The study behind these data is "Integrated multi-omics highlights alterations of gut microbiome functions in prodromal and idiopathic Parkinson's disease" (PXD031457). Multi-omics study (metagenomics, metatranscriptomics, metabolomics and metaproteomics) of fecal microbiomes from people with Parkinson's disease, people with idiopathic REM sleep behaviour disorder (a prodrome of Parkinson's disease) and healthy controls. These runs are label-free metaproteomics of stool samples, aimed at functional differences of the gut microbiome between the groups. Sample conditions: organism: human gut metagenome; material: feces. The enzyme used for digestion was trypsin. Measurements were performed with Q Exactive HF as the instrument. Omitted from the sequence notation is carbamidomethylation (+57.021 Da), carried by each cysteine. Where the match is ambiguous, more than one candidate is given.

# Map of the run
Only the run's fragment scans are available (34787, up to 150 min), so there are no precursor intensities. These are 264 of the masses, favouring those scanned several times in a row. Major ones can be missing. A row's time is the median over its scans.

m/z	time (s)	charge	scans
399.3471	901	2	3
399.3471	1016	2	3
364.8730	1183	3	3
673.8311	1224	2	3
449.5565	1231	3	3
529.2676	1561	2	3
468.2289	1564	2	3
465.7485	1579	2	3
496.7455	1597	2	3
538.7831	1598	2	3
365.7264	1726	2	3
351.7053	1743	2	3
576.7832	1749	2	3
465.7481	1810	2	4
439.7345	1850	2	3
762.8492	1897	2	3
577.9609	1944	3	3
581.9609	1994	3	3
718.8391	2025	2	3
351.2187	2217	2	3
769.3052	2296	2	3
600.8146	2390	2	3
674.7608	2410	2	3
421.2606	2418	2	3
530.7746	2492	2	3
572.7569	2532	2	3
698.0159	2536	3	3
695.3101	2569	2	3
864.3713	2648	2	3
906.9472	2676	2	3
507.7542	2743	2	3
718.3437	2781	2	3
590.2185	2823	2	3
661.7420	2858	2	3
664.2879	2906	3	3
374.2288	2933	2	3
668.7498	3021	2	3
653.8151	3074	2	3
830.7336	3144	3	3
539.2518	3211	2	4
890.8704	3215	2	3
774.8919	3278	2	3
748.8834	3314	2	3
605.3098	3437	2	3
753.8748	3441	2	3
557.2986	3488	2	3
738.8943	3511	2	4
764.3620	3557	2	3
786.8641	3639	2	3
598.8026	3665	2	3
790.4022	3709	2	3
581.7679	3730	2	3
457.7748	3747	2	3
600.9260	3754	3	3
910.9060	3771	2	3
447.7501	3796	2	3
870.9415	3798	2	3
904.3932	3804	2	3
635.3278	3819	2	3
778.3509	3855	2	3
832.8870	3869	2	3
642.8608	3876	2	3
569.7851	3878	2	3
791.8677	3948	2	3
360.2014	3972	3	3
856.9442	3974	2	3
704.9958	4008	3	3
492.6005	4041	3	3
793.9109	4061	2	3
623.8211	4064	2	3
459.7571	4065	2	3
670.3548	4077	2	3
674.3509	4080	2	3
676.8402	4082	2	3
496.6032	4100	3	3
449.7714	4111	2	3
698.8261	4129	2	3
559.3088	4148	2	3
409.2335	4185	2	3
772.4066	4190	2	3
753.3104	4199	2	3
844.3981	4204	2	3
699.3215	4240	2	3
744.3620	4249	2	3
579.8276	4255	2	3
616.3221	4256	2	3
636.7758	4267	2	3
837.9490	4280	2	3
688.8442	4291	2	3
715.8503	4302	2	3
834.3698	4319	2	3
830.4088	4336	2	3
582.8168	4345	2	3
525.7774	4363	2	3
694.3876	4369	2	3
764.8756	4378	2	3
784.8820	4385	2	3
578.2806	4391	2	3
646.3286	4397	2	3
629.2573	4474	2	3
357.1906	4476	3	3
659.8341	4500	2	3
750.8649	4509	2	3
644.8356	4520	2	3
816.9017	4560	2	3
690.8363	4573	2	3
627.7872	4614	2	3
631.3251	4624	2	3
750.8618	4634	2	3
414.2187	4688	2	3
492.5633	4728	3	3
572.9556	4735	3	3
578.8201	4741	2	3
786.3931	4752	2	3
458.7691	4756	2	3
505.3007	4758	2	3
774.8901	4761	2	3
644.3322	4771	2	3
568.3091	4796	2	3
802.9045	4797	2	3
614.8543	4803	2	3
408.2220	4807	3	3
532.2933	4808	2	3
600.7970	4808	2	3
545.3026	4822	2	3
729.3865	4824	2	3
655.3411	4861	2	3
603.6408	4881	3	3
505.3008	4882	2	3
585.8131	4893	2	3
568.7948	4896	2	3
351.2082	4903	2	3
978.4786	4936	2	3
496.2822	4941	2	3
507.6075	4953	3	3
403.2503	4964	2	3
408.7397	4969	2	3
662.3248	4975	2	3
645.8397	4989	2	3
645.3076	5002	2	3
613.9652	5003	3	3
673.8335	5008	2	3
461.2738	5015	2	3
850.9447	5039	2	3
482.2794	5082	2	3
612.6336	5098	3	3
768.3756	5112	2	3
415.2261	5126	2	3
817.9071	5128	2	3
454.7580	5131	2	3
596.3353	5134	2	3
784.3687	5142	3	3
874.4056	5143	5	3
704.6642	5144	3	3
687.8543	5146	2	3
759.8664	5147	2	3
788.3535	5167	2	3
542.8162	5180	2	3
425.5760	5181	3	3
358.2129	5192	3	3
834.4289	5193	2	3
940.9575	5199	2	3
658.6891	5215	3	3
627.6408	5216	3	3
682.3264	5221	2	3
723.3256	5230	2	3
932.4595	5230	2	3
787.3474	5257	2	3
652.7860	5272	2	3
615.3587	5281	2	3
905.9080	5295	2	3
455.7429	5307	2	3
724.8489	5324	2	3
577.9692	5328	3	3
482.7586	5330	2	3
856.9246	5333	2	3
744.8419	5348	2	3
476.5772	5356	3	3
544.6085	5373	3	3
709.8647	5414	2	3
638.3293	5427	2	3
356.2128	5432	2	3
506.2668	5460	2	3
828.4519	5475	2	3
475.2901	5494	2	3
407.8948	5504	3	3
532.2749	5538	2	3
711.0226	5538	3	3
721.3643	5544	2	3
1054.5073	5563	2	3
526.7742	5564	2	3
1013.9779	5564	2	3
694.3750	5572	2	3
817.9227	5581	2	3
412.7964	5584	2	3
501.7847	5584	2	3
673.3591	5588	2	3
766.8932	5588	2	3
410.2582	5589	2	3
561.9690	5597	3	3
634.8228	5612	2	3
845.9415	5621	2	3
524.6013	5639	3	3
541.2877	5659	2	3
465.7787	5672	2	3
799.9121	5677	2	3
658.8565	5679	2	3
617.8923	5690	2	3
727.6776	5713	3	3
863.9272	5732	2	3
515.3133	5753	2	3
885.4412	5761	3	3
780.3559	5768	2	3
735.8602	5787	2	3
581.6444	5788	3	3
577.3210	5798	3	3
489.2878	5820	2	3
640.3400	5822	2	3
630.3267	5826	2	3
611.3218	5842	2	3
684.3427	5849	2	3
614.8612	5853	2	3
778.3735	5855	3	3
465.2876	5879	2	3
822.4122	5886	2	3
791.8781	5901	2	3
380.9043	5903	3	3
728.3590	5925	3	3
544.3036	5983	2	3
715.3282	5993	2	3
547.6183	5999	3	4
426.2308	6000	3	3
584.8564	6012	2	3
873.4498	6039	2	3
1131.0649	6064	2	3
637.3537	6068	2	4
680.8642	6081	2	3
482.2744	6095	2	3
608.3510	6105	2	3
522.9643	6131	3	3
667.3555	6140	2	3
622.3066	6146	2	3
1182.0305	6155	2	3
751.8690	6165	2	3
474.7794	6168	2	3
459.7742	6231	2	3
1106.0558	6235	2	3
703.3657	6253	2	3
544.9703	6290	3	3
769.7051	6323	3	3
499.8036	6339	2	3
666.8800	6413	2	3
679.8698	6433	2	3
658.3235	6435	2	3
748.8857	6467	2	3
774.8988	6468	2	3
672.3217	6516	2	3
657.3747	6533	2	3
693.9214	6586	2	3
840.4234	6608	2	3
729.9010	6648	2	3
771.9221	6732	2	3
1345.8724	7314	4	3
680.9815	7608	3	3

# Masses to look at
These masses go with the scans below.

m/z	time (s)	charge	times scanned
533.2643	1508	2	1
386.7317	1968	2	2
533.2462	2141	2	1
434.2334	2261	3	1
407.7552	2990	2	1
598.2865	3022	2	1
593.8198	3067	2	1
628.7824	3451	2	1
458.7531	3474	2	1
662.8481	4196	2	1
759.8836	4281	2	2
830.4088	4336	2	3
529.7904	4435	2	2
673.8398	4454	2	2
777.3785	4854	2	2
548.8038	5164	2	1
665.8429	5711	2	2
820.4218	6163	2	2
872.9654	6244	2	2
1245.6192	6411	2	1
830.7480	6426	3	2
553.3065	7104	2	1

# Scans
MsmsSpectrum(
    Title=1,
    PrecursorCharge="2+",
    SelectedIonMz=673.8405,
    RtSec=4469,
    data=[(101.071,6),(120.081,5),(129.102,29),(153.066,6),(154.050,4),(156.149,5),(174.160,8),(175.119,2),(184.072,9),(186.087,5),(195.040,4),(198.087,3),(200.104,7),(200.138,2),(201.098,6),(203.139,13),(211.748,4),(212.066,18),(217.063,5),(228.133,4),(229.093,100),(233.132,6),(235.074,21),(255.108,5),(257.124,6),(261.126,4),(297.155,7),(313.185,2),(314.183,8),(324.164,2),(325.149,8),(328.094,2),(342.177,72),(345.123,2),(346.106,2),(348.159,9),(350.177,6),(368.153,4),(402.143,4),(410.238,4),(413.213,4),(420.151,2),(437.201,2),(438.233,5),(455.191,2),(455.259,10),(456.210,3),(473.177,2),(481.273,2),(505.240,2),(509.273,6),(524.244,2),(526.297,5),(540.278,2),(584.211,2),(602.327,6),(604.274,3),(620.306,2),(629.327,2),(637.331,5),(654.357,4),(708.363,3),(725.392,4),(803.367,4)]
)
Putative peptide: NNILAQAGQSM(+15.99)LA (high, 99%)
Explained peaks: 101.07 immonium Q, 186.09 internal-GQ, 200.10 internal-AQ, 200.14 internal-NI-CO, 201.10 a2, 203.14 y2, 212.07 b2-NH3, 217.06 internal-SM(+15.99)-H2O, 228.13 internal-NI, 229.09 b2, 233.13 internal-M(+15.99)L-CO, 235.07 internal-SM(+15.99), 257.12 internal-QAG, 261.13 internal-M(+15.99)L, 313.19 internal-LAQ, 314.18 a3, 324.16 b3-H2O, 325.15 b3-NH3, 342.18 b3, 348.16 internal-SM(+15.99)L, 350.18 y3, 420.15 internal-GQSM(+15.99), 437.20 y4, 438.23 b4-NH3, 455.26 b4, 509.27 b5-NH3, 526.30 b5, 604.27 y6-H2O, 629.33 y7-CH4SO, 637.33 b6-NH3, 654.36 b6, 708.36 b7-NH3, 725.39 b7, 803.37 y8-H2O

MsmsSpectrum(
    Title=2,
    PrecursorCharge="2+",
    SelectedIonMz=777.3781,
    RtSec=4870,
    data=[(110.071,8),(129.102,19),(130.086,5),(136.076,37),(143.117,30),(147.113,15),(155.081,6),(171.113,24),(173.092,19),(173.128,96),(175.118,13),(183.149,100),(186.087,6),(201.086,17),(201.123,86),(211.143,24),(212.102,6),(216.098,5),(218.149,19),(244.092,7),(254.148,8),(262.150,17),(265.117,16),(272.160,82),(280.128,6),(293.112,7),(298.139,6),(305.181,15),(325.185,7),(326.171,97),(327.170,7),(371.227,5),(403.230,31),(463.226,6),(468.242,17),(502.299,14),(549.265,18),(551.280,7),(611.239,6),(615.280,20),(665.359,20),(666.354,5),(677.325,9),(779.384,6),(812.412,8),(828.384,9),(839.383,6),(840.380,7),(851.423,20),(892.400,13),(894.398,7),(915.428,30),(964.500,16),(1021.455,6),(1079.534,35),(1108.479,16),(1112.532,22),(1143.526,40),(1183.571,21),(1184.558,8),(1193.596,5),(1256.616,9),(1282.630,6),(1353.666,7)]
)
Putative peptide: EAPIDLSNVM(+15.99)YSAK (high, 99%)
Explained peaks: 129.10 y1-H2O, 130.09 y1-NH3, 136.08 immonium Y, 147.11 y1, 173.09 a2, 201.09 b2, 201.12 y2-NH3, 218.15 y2, 280.13 b3-H2O, 298.14 b3, 305.18 y3, 326.17 internal-PID, 327.17 internal-PID iso1, 468.24 y4, 551.28 y5-CH4SO, 615.28 y5, 828.38 y7, 851.42 y8-CH4SO, 915.43 y8, 964.50 y9-CH4SO, 1079.53 y10-CH4SO, 1143.53 y10, 1256.62 y11, 1353.67 y12

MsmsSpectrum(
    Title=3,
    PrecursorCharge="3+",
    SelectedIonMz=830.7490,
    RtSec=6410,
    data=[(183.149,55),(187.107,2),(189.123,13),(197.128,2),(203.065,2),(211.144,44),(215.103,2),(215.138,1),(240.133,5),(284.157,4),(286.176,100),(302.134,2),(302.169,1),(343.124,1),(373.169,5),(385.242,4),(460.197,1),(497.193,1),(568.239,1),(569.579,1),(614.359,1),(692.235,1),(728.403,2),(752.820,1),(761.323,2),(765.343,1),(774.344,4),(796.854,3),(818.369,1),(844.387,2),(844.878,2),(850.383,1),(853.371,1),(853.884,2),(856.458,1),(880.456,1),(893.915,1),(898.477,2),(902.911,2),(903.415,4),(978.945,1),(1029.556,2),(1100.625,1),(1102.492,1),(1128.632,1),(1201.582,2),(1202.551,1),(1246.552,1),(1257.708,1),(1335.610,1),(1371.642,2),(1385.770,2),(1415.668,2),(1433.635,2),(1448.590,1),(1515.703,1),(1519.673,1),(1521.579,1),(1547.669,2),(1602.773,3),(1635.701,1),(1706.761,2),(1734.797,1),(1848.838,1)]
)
Putative peptide: ASVDSGSSEEQGGSSRALVSTLVPLG (fairly high, 90%)
Explained peaks: 183.15 internal-PL-CO, 187.11 internal-SV, 189.12 y2, 197.13 internal-VP, 203.07 internal-DS, 211.14 internal-PL, 215.10 internal-VD, 215.14 internal-TL, 240.13 b3-H2O, 284.16 internal-STL-H2O, 286.18 y3, 302.13 internal-SVD, 302.17 internal-STL, 373.17 b4, 385.24 y4, 460.20 b5, 752.82 b16-NH3(2+), 761.32 b16(2+), 796.85 b17(2+), 844.39 b18-H2O(2+), 844.88 b18-NH3(2+), 853.37 b18(2+), 853.88 b18(2+) iso1, 893.92 b19-H2O(2+), 902.91 b19(2+), 903.42 b19(2+) iso1, 1201.58 y25-NH3(2+)

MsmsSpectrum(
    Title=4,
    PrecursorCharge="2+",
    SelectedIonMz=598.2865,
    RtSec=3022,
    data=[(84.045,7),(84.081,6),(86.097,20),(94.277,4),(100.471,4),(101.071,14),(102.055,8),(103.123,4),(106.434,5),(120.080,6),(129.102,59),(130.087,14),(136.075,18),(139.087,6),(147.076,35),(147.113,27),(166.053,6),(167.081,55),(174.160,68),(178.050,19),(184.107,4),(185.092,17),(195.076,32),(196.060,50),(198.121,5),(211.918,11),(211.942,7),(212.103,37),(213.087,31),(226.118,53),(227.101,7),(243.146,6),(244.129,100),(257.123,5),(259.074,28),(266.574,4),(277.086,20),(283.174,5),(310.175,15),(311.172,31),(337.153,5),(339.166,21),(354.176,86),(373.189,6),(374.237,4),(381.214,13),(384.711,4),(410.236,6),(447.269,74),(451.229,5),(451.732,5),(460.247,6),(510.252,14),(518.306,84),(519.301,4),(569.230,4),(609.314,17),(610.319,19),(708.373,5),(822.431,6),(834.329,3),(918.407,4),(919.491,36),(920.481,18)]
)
Putative peptide: EM(+15.99)PNVVEAYK (high, 99%)
Explained peaks: 84.05 immonium E-H2O, 84.08 immonium K-NH3, 102.06 a1, 129.10 y1-H2O, 130.09 y1-NH3, 136.08 immonium Y, 147.11 y1, 213.09 b2-CH4SO, 259.07 b2-H2O, 277.09 b2, 310.18 y2, 381.21 y3, 451.23 y8-H2O(2+), 451.73 y8-NH3(2+), 460.25 y8(2+), 510.25 y4, 569.23 b5-H2O, 609.31 y5, 708.37 y6, 822.43 y7, 919.49 y8, 920.48 y8 iso1

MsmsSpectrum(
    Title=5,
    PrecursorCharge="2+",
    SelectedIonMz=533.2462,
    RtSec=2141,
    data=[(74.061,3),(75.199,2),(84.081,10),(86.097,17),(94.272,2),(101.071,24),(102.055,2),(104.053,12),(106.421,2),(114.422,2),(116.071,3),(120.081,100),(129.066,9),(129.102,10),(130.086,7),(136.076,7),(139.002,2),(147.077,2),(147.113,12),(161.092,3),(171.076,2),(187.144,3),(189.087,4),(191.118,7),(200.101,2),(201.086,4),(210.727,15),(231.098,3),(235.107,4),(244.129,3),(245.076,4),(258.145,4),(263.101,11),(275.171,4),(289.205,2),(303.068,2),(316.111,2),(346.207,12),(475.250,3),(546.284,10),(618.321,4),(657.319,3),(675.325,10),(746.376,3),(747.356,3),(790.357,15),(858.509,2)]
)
Putative peptide: GAFDEAEAQK (high, 99%)
Explained peaks: 84.08 immonium K-NH3, 101.07 a2, 102.06 immonium E, 120.08 immonium F, 129.07 b2, 129.10 y1-H2O, 130.09 y1-NH3, 147.11 y1, 200.10 internal-AQ, 201.09 internal-EA, 235.11 internal-FD-CO, 245.08 internal-DE, 258.15 y2-NH3, 263.10 internal-FD, 275.17 y2, 316.11 internal-DEA, 346.21 y3, 475.25 y4, 546.28 y5, 657.32 y6-H2O, 675.33 y6, 790.36 y7

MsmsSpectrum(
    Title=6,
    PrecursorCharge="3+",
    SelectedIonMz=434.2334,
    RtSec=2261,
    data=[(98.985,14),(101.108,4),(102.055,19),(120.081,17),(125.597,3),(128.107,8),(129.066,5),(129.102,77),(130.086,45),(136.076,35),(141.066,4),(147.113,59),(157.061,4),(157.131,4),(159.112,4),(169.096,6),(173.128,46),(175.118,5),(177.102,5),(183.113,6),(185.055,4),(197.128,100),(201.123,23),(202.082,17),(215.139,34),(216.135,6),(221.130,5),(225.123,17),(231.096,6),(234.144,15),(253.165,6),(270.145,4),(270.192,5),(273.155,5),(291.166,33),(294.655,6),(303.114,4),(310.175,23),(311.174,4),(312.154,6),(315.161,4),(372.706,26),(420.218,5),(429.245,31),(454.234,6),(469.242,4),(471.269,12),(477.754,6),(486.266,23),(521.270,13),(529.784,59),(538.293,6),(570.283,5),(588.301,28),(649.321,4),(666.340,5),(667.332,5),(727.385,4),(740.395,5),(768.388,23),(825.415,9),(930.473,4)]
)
Putative peptide: ELSNLRPAEGSK (high, 99%)
Explained peaks: 101.11 immonium K, 102.06 a1, 129.10 y1-H2O, 130.09 y1-NH3, 147.11 y1, 169.10 internal-PA, 173.13 internal-LS-CO, 183.11 internal-LS-H2O, 201.12 internal-LS, 202.08 internal-SN, 215.14 a2, 216.14 y2-H2O, 225.12 b2-H2O, 234.14 y2, 270.19 internal-LR, 273.16 y3-H2O, 291.17 y3, 294.66 y6(2+), 312.15 b3-H2O, 315.16 internal-LSN, 372.71 y7(2+), 420.22 y4, 429.25 y8(2+), 454.23 internal-RPAE, 471.27 internal-SNLR, 477.75 y9-NH3(2+), 486.27 y9(2+), 521.27 y10-NH3(2+), 529.78 y10(2+), 570.28 y6-H2O, 588.30 y6, 727.39 y7-NH3

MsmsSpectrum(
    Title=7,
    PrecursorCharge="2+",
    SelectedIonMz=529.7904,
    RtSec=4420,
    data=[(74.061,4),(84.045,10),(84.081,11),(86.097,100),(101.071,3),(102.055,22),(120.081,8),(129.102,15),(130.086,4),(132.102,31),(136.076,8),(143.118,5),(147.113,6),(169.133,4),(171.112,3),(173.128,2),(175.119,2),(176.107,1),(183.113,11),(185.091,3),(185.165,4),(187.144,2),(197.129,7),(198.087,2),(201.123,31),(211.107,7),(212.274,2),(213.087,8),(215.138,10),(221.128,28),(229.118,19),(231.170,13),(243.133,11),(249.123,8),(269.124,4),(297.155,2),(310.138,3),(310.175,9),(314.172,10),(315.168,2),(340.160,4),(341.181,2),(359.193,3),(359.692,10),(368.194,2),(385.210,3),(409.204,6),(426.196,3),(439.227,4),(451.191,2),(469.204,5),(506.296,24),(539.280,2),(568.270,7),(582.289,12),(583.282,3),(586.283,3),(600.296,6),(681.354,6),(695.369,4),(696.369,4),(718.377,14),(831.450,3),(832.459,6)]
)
Putative peptide: IEAAGGTVEVI (high, 99%)
Explained peaks: 74.06 immonium T, 84.05 immonium E-H2O, 86.10 immonium L/I, 102.06 immonium E, 132.10 y1, 215.14 a2, 231.17 y2, 243.13 b2, 314.17 b3, 315.17 internal-GGTV, 385.21 b4, 582.29 b7-H2O, 600.30 b7, 681.35 b8-H2O

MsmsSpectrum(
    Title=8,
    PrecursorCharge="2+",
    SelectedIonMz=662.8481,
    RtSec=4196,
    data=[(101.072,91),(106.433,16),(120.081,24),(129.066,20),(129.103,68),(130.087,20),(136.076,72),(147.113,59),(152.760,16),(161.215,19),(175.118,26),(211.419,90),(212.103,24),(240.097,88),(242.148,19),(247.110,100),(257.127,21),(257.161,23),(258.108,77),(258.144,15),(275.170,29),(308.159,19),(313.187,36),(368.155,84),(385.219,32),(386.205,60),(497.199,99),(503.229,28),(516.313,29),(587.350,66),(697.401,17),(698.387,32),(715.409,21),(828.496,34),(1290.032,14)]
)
Putative peptide: (-17.03)-QQQELQALQQK (high, 99%)
Explained peaks: 101.07 immonium Q, 129.10 y1-H2O, 130.09 y1-NH3, 147.11 y1, 212.10 a2, 240.10 b2, 242.15 internal-LQ, 257.13 internal-QQ, 257.16 y2-H2O, 258.11 internal-QE, 258.14 y2-NH3, 275.17 y2, 313.19 internal-LQA, 368.16 b3, 385.22 y3-H2O, 386.21 y3-NH3, 497.20 b4, 516.31 y4, 587.35 y5, 698.39 y6-NH3, 715.41 y6, 828.50 y7

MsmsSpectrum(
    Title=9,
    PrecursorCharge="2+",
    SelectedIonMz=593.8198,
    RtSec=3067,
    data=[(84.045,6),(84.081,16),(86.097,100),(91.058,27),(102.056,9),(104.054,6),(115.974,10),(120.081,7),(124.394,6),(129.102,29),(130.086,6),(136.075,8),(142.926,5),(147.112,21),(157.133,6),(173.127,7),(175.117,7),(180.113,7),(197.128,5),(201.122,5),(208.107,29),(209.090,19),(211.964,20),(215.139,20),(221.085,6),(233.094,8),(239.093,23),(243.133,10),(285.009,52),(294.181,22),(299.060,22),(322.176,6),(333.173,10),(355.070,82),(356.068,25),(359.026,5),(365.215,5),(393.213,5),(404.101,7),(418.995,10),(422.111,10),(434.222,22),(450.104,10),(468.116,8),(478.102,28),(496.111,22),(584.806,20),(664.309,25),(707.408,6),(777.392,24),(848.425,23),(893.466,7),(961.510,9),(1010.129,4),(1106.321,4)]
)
Putative peptide: not identified

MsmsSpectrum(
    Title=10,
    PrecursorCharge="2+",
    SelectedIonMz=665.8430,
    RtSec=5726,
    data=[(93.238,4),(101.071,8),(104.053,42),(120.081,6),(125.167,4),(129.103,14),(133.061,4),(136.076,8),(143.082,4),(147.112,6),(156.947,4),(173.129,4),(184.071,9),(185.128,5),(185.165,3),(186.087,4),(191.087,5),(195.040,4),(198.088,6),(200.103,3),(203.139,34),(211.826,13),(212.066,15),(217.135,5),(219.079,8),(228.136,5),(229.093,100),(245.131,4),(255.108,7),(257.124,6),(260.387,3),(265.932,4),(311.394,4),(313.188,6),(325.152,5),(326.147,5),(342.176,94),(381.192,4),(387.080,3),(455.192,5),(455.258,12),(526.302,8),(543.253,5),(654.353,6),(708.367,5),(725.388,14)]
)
Relative to scan 1, this peptide measures about 16.00 Da lighter. Shared peaks include that scan's b2, b3, b4, b5, b6, b7 and y2.
Putative peptide: NNILAQAGQSMLA (high, 99%)
Explained peaks: 101.07 immonium Q, 104.05 immonium M, 185.13 y2-H2O, 186.09 internal-GQ, 191.09 internal-SM-CO, 200.10 internal-AQ, 203.14 y2, 212.07 b2-NH3, 217.14 internal-ML-CO, 219.08 internal-SM, 228.14 internal-NI, 229.09 b2, 245.13 internal-ML, 257.12 internal-QAG, 313.19 internal-LAQ, 325.15 b3-NH3, 342.18 b3, 455.26 b4, 526.30 b5, 654.35 b6, 708.37 b7-NH3, 725.39 b7

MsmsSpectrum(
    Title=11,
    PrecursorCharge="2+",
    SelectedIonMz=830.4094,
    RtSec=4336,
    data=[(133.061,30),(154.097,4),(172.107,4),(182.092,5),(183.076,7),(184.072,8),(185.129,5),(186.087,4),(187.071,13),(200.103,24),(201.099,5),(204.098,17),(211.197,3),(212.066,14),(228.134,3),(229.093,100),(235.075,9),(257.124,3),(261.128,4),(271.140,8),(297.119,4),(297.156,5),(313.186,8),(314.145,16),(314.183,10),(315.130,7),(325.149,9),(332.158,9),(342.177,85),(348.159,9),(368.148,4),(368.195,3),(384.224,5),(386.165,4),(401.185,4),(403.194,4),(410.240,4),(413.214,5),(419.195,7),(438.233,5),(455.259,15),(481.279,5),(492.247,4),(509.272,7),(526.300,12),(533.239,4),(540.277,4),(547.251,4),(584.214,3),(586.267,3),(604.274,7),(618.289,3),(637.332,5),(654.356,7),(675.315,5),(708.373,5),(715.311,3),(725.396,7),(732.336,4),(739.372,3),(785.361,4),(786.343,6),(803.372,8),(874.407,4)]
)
Against scan 1, this peptide measures about 313.14 Da heavier. The peaks in common include that scan's b2, b3, b4, b5, b6 and b7.
Putative peptide: NNILAQAGQSM(+15.99)LAQAN (high, 99%)
Explained peaks: 133.06 y1, 172.11 internal-AQ-CO, 185.13 internal-LA, 186.09 y2-H2O, 187.07 y2-NH3, 200.10 internal-AQ, 201.10 a2, 204.10 y2, 212.07 b2-NH3, 228.13 internal-NI, 229.09 b2, 235.08 internal-SM(+15.99), 257.12 internal-QAG, 261.13 internal-M(+15.99)L, 271.14 internal-AQA, 313.19 internal-LAQ, 314.15 y3-H2O, 314.18 a3, 315.13 y3-NH3, 325.15 b3-NH3, 332.16 y3, 342.18 b3, 348.16 internal-SM(+15.99)L, 384.22 internal-LAQA, 386.17 y4-NH3, 403.19 y4, 419.20 internal-SM(+15.99)LA, 438.23 b4-NH3, 455.26 b4, 509.27 b5-NH3, 526.30 b5, 637.33 b6-NH3, 654.36 b6, 708.37 b7-NH3, 725.40 b7, 732.34 y7-H2O

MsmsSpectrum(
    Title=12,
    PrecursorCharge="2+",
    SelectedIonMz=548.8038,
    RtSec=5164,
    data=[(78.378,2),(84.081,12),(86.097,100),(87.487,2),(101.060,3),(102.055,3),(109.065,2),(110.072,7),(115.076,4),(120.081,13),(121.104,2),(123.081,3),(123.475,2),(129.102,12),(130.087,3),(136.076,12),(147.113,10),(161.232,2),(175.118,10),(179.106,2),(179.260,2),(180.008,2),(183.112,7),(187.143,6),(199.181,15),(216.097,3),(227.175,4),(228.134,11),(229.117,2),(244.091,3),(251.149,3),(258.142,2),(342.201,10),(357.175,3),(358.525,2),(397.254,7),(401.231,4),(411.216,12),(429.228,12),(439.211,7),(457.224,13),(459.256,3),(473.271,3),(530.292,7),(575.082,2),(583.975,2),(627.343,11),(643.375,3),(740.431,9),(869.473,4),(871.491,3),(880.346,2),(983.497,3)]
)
Putative peptide: unknown

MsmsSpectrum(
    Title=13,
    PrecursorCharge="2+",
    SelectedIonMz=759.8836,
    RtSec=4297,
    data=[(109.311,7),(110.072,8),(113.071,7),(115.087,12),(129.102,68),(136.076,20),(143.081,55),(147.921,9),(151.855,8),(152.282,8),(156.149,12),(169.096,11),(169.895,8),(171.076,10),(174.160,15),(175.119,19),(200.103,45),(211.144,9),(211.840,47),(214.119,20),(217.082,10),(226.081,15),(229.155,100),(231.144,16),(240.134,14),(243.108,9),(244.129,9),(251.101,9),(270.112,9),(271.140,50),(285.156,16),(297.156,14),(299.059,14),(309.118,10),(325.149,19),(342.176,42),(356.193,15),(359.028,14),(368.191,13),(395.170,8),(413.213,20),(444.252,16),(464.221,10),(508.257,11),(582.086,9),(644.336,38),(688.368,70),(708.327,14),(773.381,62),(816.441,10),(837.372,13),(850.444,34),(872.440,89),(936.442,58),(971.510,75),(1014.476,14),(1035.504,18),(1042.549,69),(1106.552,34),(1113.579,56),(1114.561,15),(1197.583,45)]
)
Putative peptide: AAAQAAVVEAESVM(+15.99)R (high, 99%)
Explained peaks: 115.09 a2, 143.08 b2, 175.12 y1, 214.12 b3, 271.14 internal-AAQ, 325.15 b4-NH3, 342.18 b4, 413.21 b5, 444.25 y4-CH4SO, 508.26 y4, 644.34 y12-H2O(2+), 708.33 y6, 773.38 y7-CH4SO, 837.37 y7, 872.44 y8-CH4SO, 936.44 y8, 971.51 y9-CH4SO, 1035.50 y9, 1042.55 y10-CH4SO, 1106.55 y10, 1113.58 y11-CH4SO, 1197.58 b13

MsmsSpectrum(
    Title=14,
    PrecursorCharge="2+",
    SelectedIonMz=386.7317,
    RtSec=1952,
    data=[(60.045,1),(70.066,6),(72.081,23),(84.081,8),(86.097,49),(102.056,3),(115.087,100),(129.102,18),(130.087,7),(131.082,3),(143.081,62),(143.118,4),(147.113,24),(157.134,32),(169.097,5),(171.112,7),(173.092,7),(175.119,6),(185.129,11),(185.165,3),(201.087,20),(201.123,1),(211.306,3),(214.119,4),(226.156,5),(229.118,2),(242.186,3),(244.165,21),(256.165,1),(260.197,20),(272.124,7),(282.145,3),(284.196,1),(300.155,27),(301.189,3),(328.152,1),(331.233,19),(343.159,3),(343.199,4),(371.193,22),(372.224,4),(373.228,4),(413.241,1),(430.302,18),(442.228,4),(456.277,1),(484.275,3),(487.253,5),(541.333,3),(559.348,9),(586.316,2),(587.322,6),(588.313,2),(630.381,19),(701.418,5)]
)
Putative peptide: AAAEVALK (high, 98%)
Explained peaks: 72.08 immonium V, 84.08 immonium K-NH3, 86.10 immonium L/I, 102.06 immonium E, 115.09 a2, 129.10 y1-H2O, 130.09 y1-NH3, 143.08 b2, 143.12 internal-VA-CO, 147.11 y1, 157.13 internal-AL-CO, 171.11 internal-VA, 173.09 internal-AE-CO, 185.13 internal-AL, 201.09 internal-AE, 201.12 internal-EV-CO, 214.12 b3, 229.12 internal-EV, 242.19 y2-H2O, 260.20 y2, 272.12 internal-AAE, 282.15 internal-AEV-H2O, 284.20 internal-VAL, 300.16 internal-AEV, 331.23 y3, 343.16 b4, 371.19 internal-AAEV, 413.24 internal-EVAL, 430.30 y4, 442.23 b5, 541.33 y5-H2O, 559.35 y5, 630.38 y6, 701.42 y7

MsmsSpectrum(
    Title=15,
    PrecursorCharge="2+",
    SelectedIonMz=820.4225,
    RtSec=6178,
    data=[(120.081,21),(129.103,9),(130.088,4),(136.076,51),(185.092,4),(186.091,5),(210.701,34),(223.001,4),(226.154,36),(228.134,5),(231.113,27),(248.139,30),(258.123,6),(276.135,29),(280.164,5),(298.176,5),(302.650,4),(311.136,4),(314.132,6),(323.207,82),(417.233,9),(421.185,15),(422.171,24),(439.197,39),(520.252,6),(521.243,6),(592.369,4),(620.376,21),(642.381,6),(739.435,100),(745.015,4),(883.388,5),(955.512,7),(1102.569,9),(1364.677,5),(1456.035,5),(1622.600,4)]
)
Putative peptide: QFYVFSEPPKPSIT (high, 99%)
Explained peaks: 120.08 immonium F, 136.08 immonium Y, 185.09 internal-PS, 226.15 internal-PK, 248.14 a2, 258.12 b2-H2O, 276.14 b2, 280.16 internal-PSI-H2O, 298.18 internal-PSI, 311.14 internal-FY, 314.13 internal-SEP, 323.21 internal-PPK, 417.23 y4, 421.19 b3-H2O, 422.17 b3-NH3, 439.20 b3, 520.25 b4-H2O, 521.24 b4-NH3, 620.38 internal-PPKPSI, 642.38 y6, 739.44 y7, 883.39 b7-H2O, 955.51 y9, 1102.57 y10

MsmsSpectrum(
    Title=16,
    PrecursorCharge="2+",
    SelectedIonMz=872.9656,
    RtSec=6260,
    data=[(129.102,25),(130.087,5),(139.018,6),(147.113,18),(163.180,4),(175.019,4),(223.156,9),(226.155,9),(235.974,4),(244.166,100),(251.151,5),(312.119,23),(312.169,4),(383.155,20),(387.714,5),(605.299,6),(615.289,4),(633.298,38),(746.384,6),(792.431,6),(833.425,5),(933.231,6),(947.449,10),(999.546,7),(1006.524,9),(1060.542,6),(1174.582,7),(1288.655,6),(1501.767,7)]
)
Putative peptide: (-17.03)-QEAAIHISNLNLVDPK (high, 99%)
Explained peaks: 129.10 y1-H2O, 130.09 y1-NH3, 147.11 y1, 223.16 internal-IH-CO, 226.16 y2-H2O, 244.17 y2, 251.15 internal-IH, 312.12 b3, 383.16 b4, 605.30 a6, 615.29 b6-H2O, 633.30 b6, 746.38 b7, 947.45 b9, 999.55 y9, 1060.54 b10, 1174.58 b11, 1501.77 b14

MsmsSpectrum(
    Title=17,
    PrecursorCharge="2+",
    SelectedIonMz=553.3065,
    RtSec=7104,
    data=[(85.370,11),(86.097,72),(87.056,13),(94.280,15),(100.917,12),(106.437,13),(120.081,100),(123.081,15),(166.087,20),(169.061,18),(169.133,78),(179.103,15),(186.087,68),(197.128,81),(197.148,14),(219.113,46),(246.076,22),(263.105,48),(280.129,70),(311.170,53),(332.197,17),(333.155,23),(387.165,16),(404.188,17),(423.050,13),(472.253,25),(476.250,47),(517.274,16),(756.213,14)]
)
Putative peptide: GQFALIPVNF (high, 99%)
Explained peaks: 86.10 immonium L/I, 87.06 immonium N, 120.08 immonium F, 166.09 y1, 169.06 b2-NH3, 169.13 internal-PV-CO, 186.09 b2, 197.13 internal-PV, 219.11 internal-FA, 263.11 y2-NH3, 280.13 y2, 311.17 internal-PVN, 332.20 internal-FAL, 333.16 b3, 387.17 b4-NH3, 404.19 b4, 476.25 y4, 517.27 b5

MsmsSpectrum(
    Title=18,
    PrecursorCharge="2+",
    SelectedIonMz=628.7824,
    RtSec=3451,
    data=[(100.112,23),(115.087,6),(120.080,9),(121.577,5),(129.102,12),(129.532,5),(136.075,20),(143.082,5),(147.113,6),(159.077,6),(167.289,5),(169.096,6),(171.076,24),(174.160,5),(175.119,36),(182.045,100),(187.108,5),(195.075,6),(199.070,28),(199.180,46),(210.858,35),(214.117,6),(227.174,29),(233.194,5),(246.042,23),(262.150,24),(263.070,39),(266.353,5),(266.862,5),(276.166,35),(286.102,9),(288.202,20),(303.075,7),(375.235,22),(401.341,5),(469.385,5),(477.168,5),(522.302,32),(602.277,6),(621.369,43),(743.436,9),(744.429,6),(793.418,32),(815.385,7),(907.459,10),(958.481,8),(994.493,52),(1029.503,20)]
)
Putative peptide: DM(+15.99)SNGDVFLSR (high, 99%)
Explained peaks: 120.08 immonium F, 175.12 y1, 199.07 b2-CH4SO, 262.15 y2, 263.07 b2, 286.10 b3-CH4SO, 375.24 y3, 522.30 y4, 621.37 y5, 793.42 y7, 907.46 y8, 994.49 y9

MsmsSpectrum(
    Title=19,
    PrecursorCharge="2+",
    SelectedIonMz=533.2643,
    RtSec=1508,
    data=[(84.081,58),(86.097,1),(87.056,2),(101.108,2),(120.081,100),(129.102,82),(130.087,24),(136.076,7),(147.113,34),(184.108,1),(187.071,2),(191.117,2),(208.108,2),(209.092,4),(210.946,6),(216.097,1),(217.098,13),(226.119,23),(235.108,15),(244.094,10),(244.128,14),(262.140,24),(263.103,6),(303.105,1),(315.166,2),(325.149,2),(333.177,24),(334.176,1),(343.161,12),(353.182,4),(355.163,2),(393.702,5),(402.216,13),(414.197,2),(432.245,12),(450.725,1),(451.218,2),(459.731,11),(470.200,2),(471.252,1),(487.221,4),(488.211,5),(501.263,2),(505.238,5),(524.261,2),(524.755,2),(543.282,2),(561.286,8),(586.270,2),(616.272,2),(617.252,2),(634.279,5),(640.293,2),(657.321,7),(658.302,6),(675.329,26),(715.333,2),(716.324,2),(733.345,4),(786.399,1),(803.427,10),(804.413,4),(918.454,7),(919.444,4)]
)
Putative peptide: FDKNEVADK (high, 99%)
Explained peaks: 84.08 immonium K-NH3, 87.06 immonium N, 101.11 immonium K, 120.08 immonium F, 129.10 y1-H2O, 130.09 y1-NH3, 147.11 y1, 187.07 internal-AD, 216.10 internal-NE-CO, 235.11 a2, 244.09 internal-NE, 244.13 y2-H2O, 262.14 y2, 263.10 b2, 315.17 y3-H2O, 325.15 internal-NEV-H2O, 333.18 y3, 334.18 y3 iso1, 343.16 internal-NEV, 402.22 y7(2+), 414.20 internal-NEVA, 432.25 y4, 450.73 y8-H2O(2+), 459.73 y8(2+), 471.25 internal-KNEV, 487.22 internal-DKNE, 488.21 b4-NH3, 505.24 b4, 524.26 parent-H2O(2+), 524.76 parent-NH3(2+), 543.28 y5-H2O, 561.29 y5, 616.27 b5-H2O, 617.25 b5-NH3, 634.28 b5, 657.32 y6-H2O, 658.30 y6-NH3, 675.33 y6, 715.33 b6-H2O, 716.32 b6-NH3, 733.35 b6, 803.43 y7, 918.45 y8, 919.44 y8 iso1

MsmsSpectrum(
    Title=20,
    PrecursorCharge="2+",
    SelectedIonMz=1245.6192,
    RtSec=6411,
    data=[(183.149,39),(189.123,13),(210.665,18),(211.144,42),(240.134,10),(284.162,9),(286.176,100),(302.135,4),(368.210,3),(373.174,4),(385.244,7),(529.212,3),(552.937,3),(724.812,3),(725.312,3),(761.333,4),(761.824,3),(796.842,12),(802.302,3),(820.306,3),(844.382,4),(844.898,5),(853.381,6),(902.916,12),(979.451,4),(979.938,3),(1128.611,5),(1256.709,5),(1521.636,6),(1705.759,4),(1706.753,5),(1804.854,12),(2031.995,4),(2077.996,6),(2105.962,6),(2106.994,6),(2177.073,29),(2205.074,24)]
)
Same neutral mass as scan 3, at another charge and at about the same time. Shared peaks include that scan's b4, b17(2+), b18(2+), b19(2+), y2, y3 and y4.
Putative peptide: ASVDSGSSEEQGGSSRALVSTLVPLG (fairly high, 90%)
Explained peaks: 183.15 internal-PL-CO, 189.12 y2, 211.14 internal-PL, 240.13 b3-H2O, 286.18 y3, 302.14 internal-SVD, 373.17 b4, 385.24 y4, 796.84 b17(2+), 844.38 b18-H2O(2+), 853.38 b18(2+), 902.92 b19(2+), 1521.64 b16, 1705.76 b18, 1706.75 b18 iso1, 2177.07 a23, 2205.07 b23

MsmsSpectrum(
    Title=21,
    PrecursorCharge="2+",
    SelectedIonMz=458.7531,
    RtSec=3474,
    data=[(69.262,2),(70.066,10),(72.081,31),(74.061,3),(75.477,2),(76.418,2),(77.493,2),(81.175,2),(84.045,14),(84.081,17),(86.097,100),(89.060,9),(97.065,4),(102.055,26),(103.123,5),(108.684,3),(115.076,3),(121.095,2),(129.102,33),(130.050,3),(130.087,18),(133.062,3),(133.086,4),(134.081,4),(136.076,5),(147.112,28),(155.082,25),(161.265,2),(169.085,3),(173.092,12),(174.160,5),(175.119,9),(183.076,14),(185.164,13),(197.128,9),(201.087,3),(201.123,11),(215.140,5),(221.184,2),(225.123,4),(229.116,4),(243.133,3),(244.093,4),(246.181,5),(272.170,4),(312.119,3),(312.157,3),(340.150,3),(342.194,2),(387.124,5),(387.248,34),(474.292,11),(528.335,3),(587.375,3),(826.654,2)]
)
Putative peptide: unassigned

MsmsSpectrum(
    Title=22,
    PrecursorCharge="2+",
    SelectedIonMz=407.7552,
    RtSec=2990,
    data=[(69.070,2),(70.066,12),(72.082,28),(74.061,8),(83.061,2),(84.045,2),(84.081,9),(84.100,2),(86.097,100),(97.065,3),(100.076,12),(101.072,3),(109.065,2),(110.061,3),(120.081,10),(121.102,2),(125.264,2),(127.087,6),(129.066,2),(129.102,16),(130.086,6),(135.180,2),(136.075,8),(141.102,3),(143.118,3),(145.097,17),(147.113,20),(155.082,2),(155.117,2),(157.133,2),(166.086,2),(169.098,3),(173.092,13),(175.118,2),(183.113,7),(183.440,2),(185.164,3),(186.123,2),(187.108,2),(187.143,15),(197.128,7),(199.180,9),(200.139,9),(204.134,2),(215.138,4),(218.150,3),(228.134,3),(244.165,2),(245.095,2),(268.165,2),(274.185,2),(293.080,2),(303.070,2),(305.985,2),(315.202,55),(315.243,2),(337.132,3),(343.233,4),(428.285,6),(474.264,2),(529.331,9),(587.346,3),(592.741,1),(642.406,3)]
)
Putative peptide: ATITIPAK (high, 99%)
Explained peaks: 70.07 immonium P, 74.06 immonium T, 84.08 immonium K-NH3, 86.10 immonium L/I, 129.10 y1-H2O, 130.09 y1-NH3, 141.10 internal-PA-CO, 145.10 a2, 147.11 y1, 155.08 b2-H2O, 169.10 internal-PA, 173.09 b2, 187.14 internal-TI-CO, 197.13 internal-TI-H2O, 200.14 y2-H2O, 215.14 internal-TI, 218.15 y2, 268.17 b3-H2O, 315.20 y3, 428.29 y4, 529.33 y5

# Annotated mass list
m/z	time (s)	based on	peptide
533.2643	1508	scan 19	FDKNEVADK
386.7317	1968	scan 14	AAAEVALK
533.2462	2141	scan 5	GAFDEAEAQK
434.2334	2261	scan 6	ELSNLRPAEGSK
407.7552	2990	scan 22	ATITIPAK
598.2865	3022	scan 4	EM(+15.99)PNVVEAYK
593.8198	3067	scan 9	no label
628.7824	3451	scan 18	DM(+15.99)SNGDVFLSR
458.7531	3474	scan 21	no label
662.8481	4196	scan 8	(-17.03)-QQQELQALQQK
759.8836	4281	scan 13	AAAQAAVVEAESVM(+15.99)R
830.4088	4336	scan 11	NNILAQAGQSM(+15.99)LAQAN
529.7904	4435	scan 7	IEAAGGTVEVI
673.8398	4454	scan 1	NNILAQAGQSM(+15.99)LA
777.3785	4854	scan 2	EAPIDLSNVM(+15.99)YSAK
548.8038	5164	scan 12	no label
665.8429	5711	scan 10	NNILAQAGQSMLA
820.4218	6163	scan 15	QFYVFSEPPKPSIT
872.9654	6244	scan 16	(-17.03)-QEAAIHISNLNLVDPK
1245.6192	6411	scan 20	ASVDSGSSEEQGGSSRALVSTLVPLG
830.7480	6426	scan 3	ASVDSGSSEEQGGSSRALVSTLVPLG
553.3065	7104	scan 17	GQFALIPVNF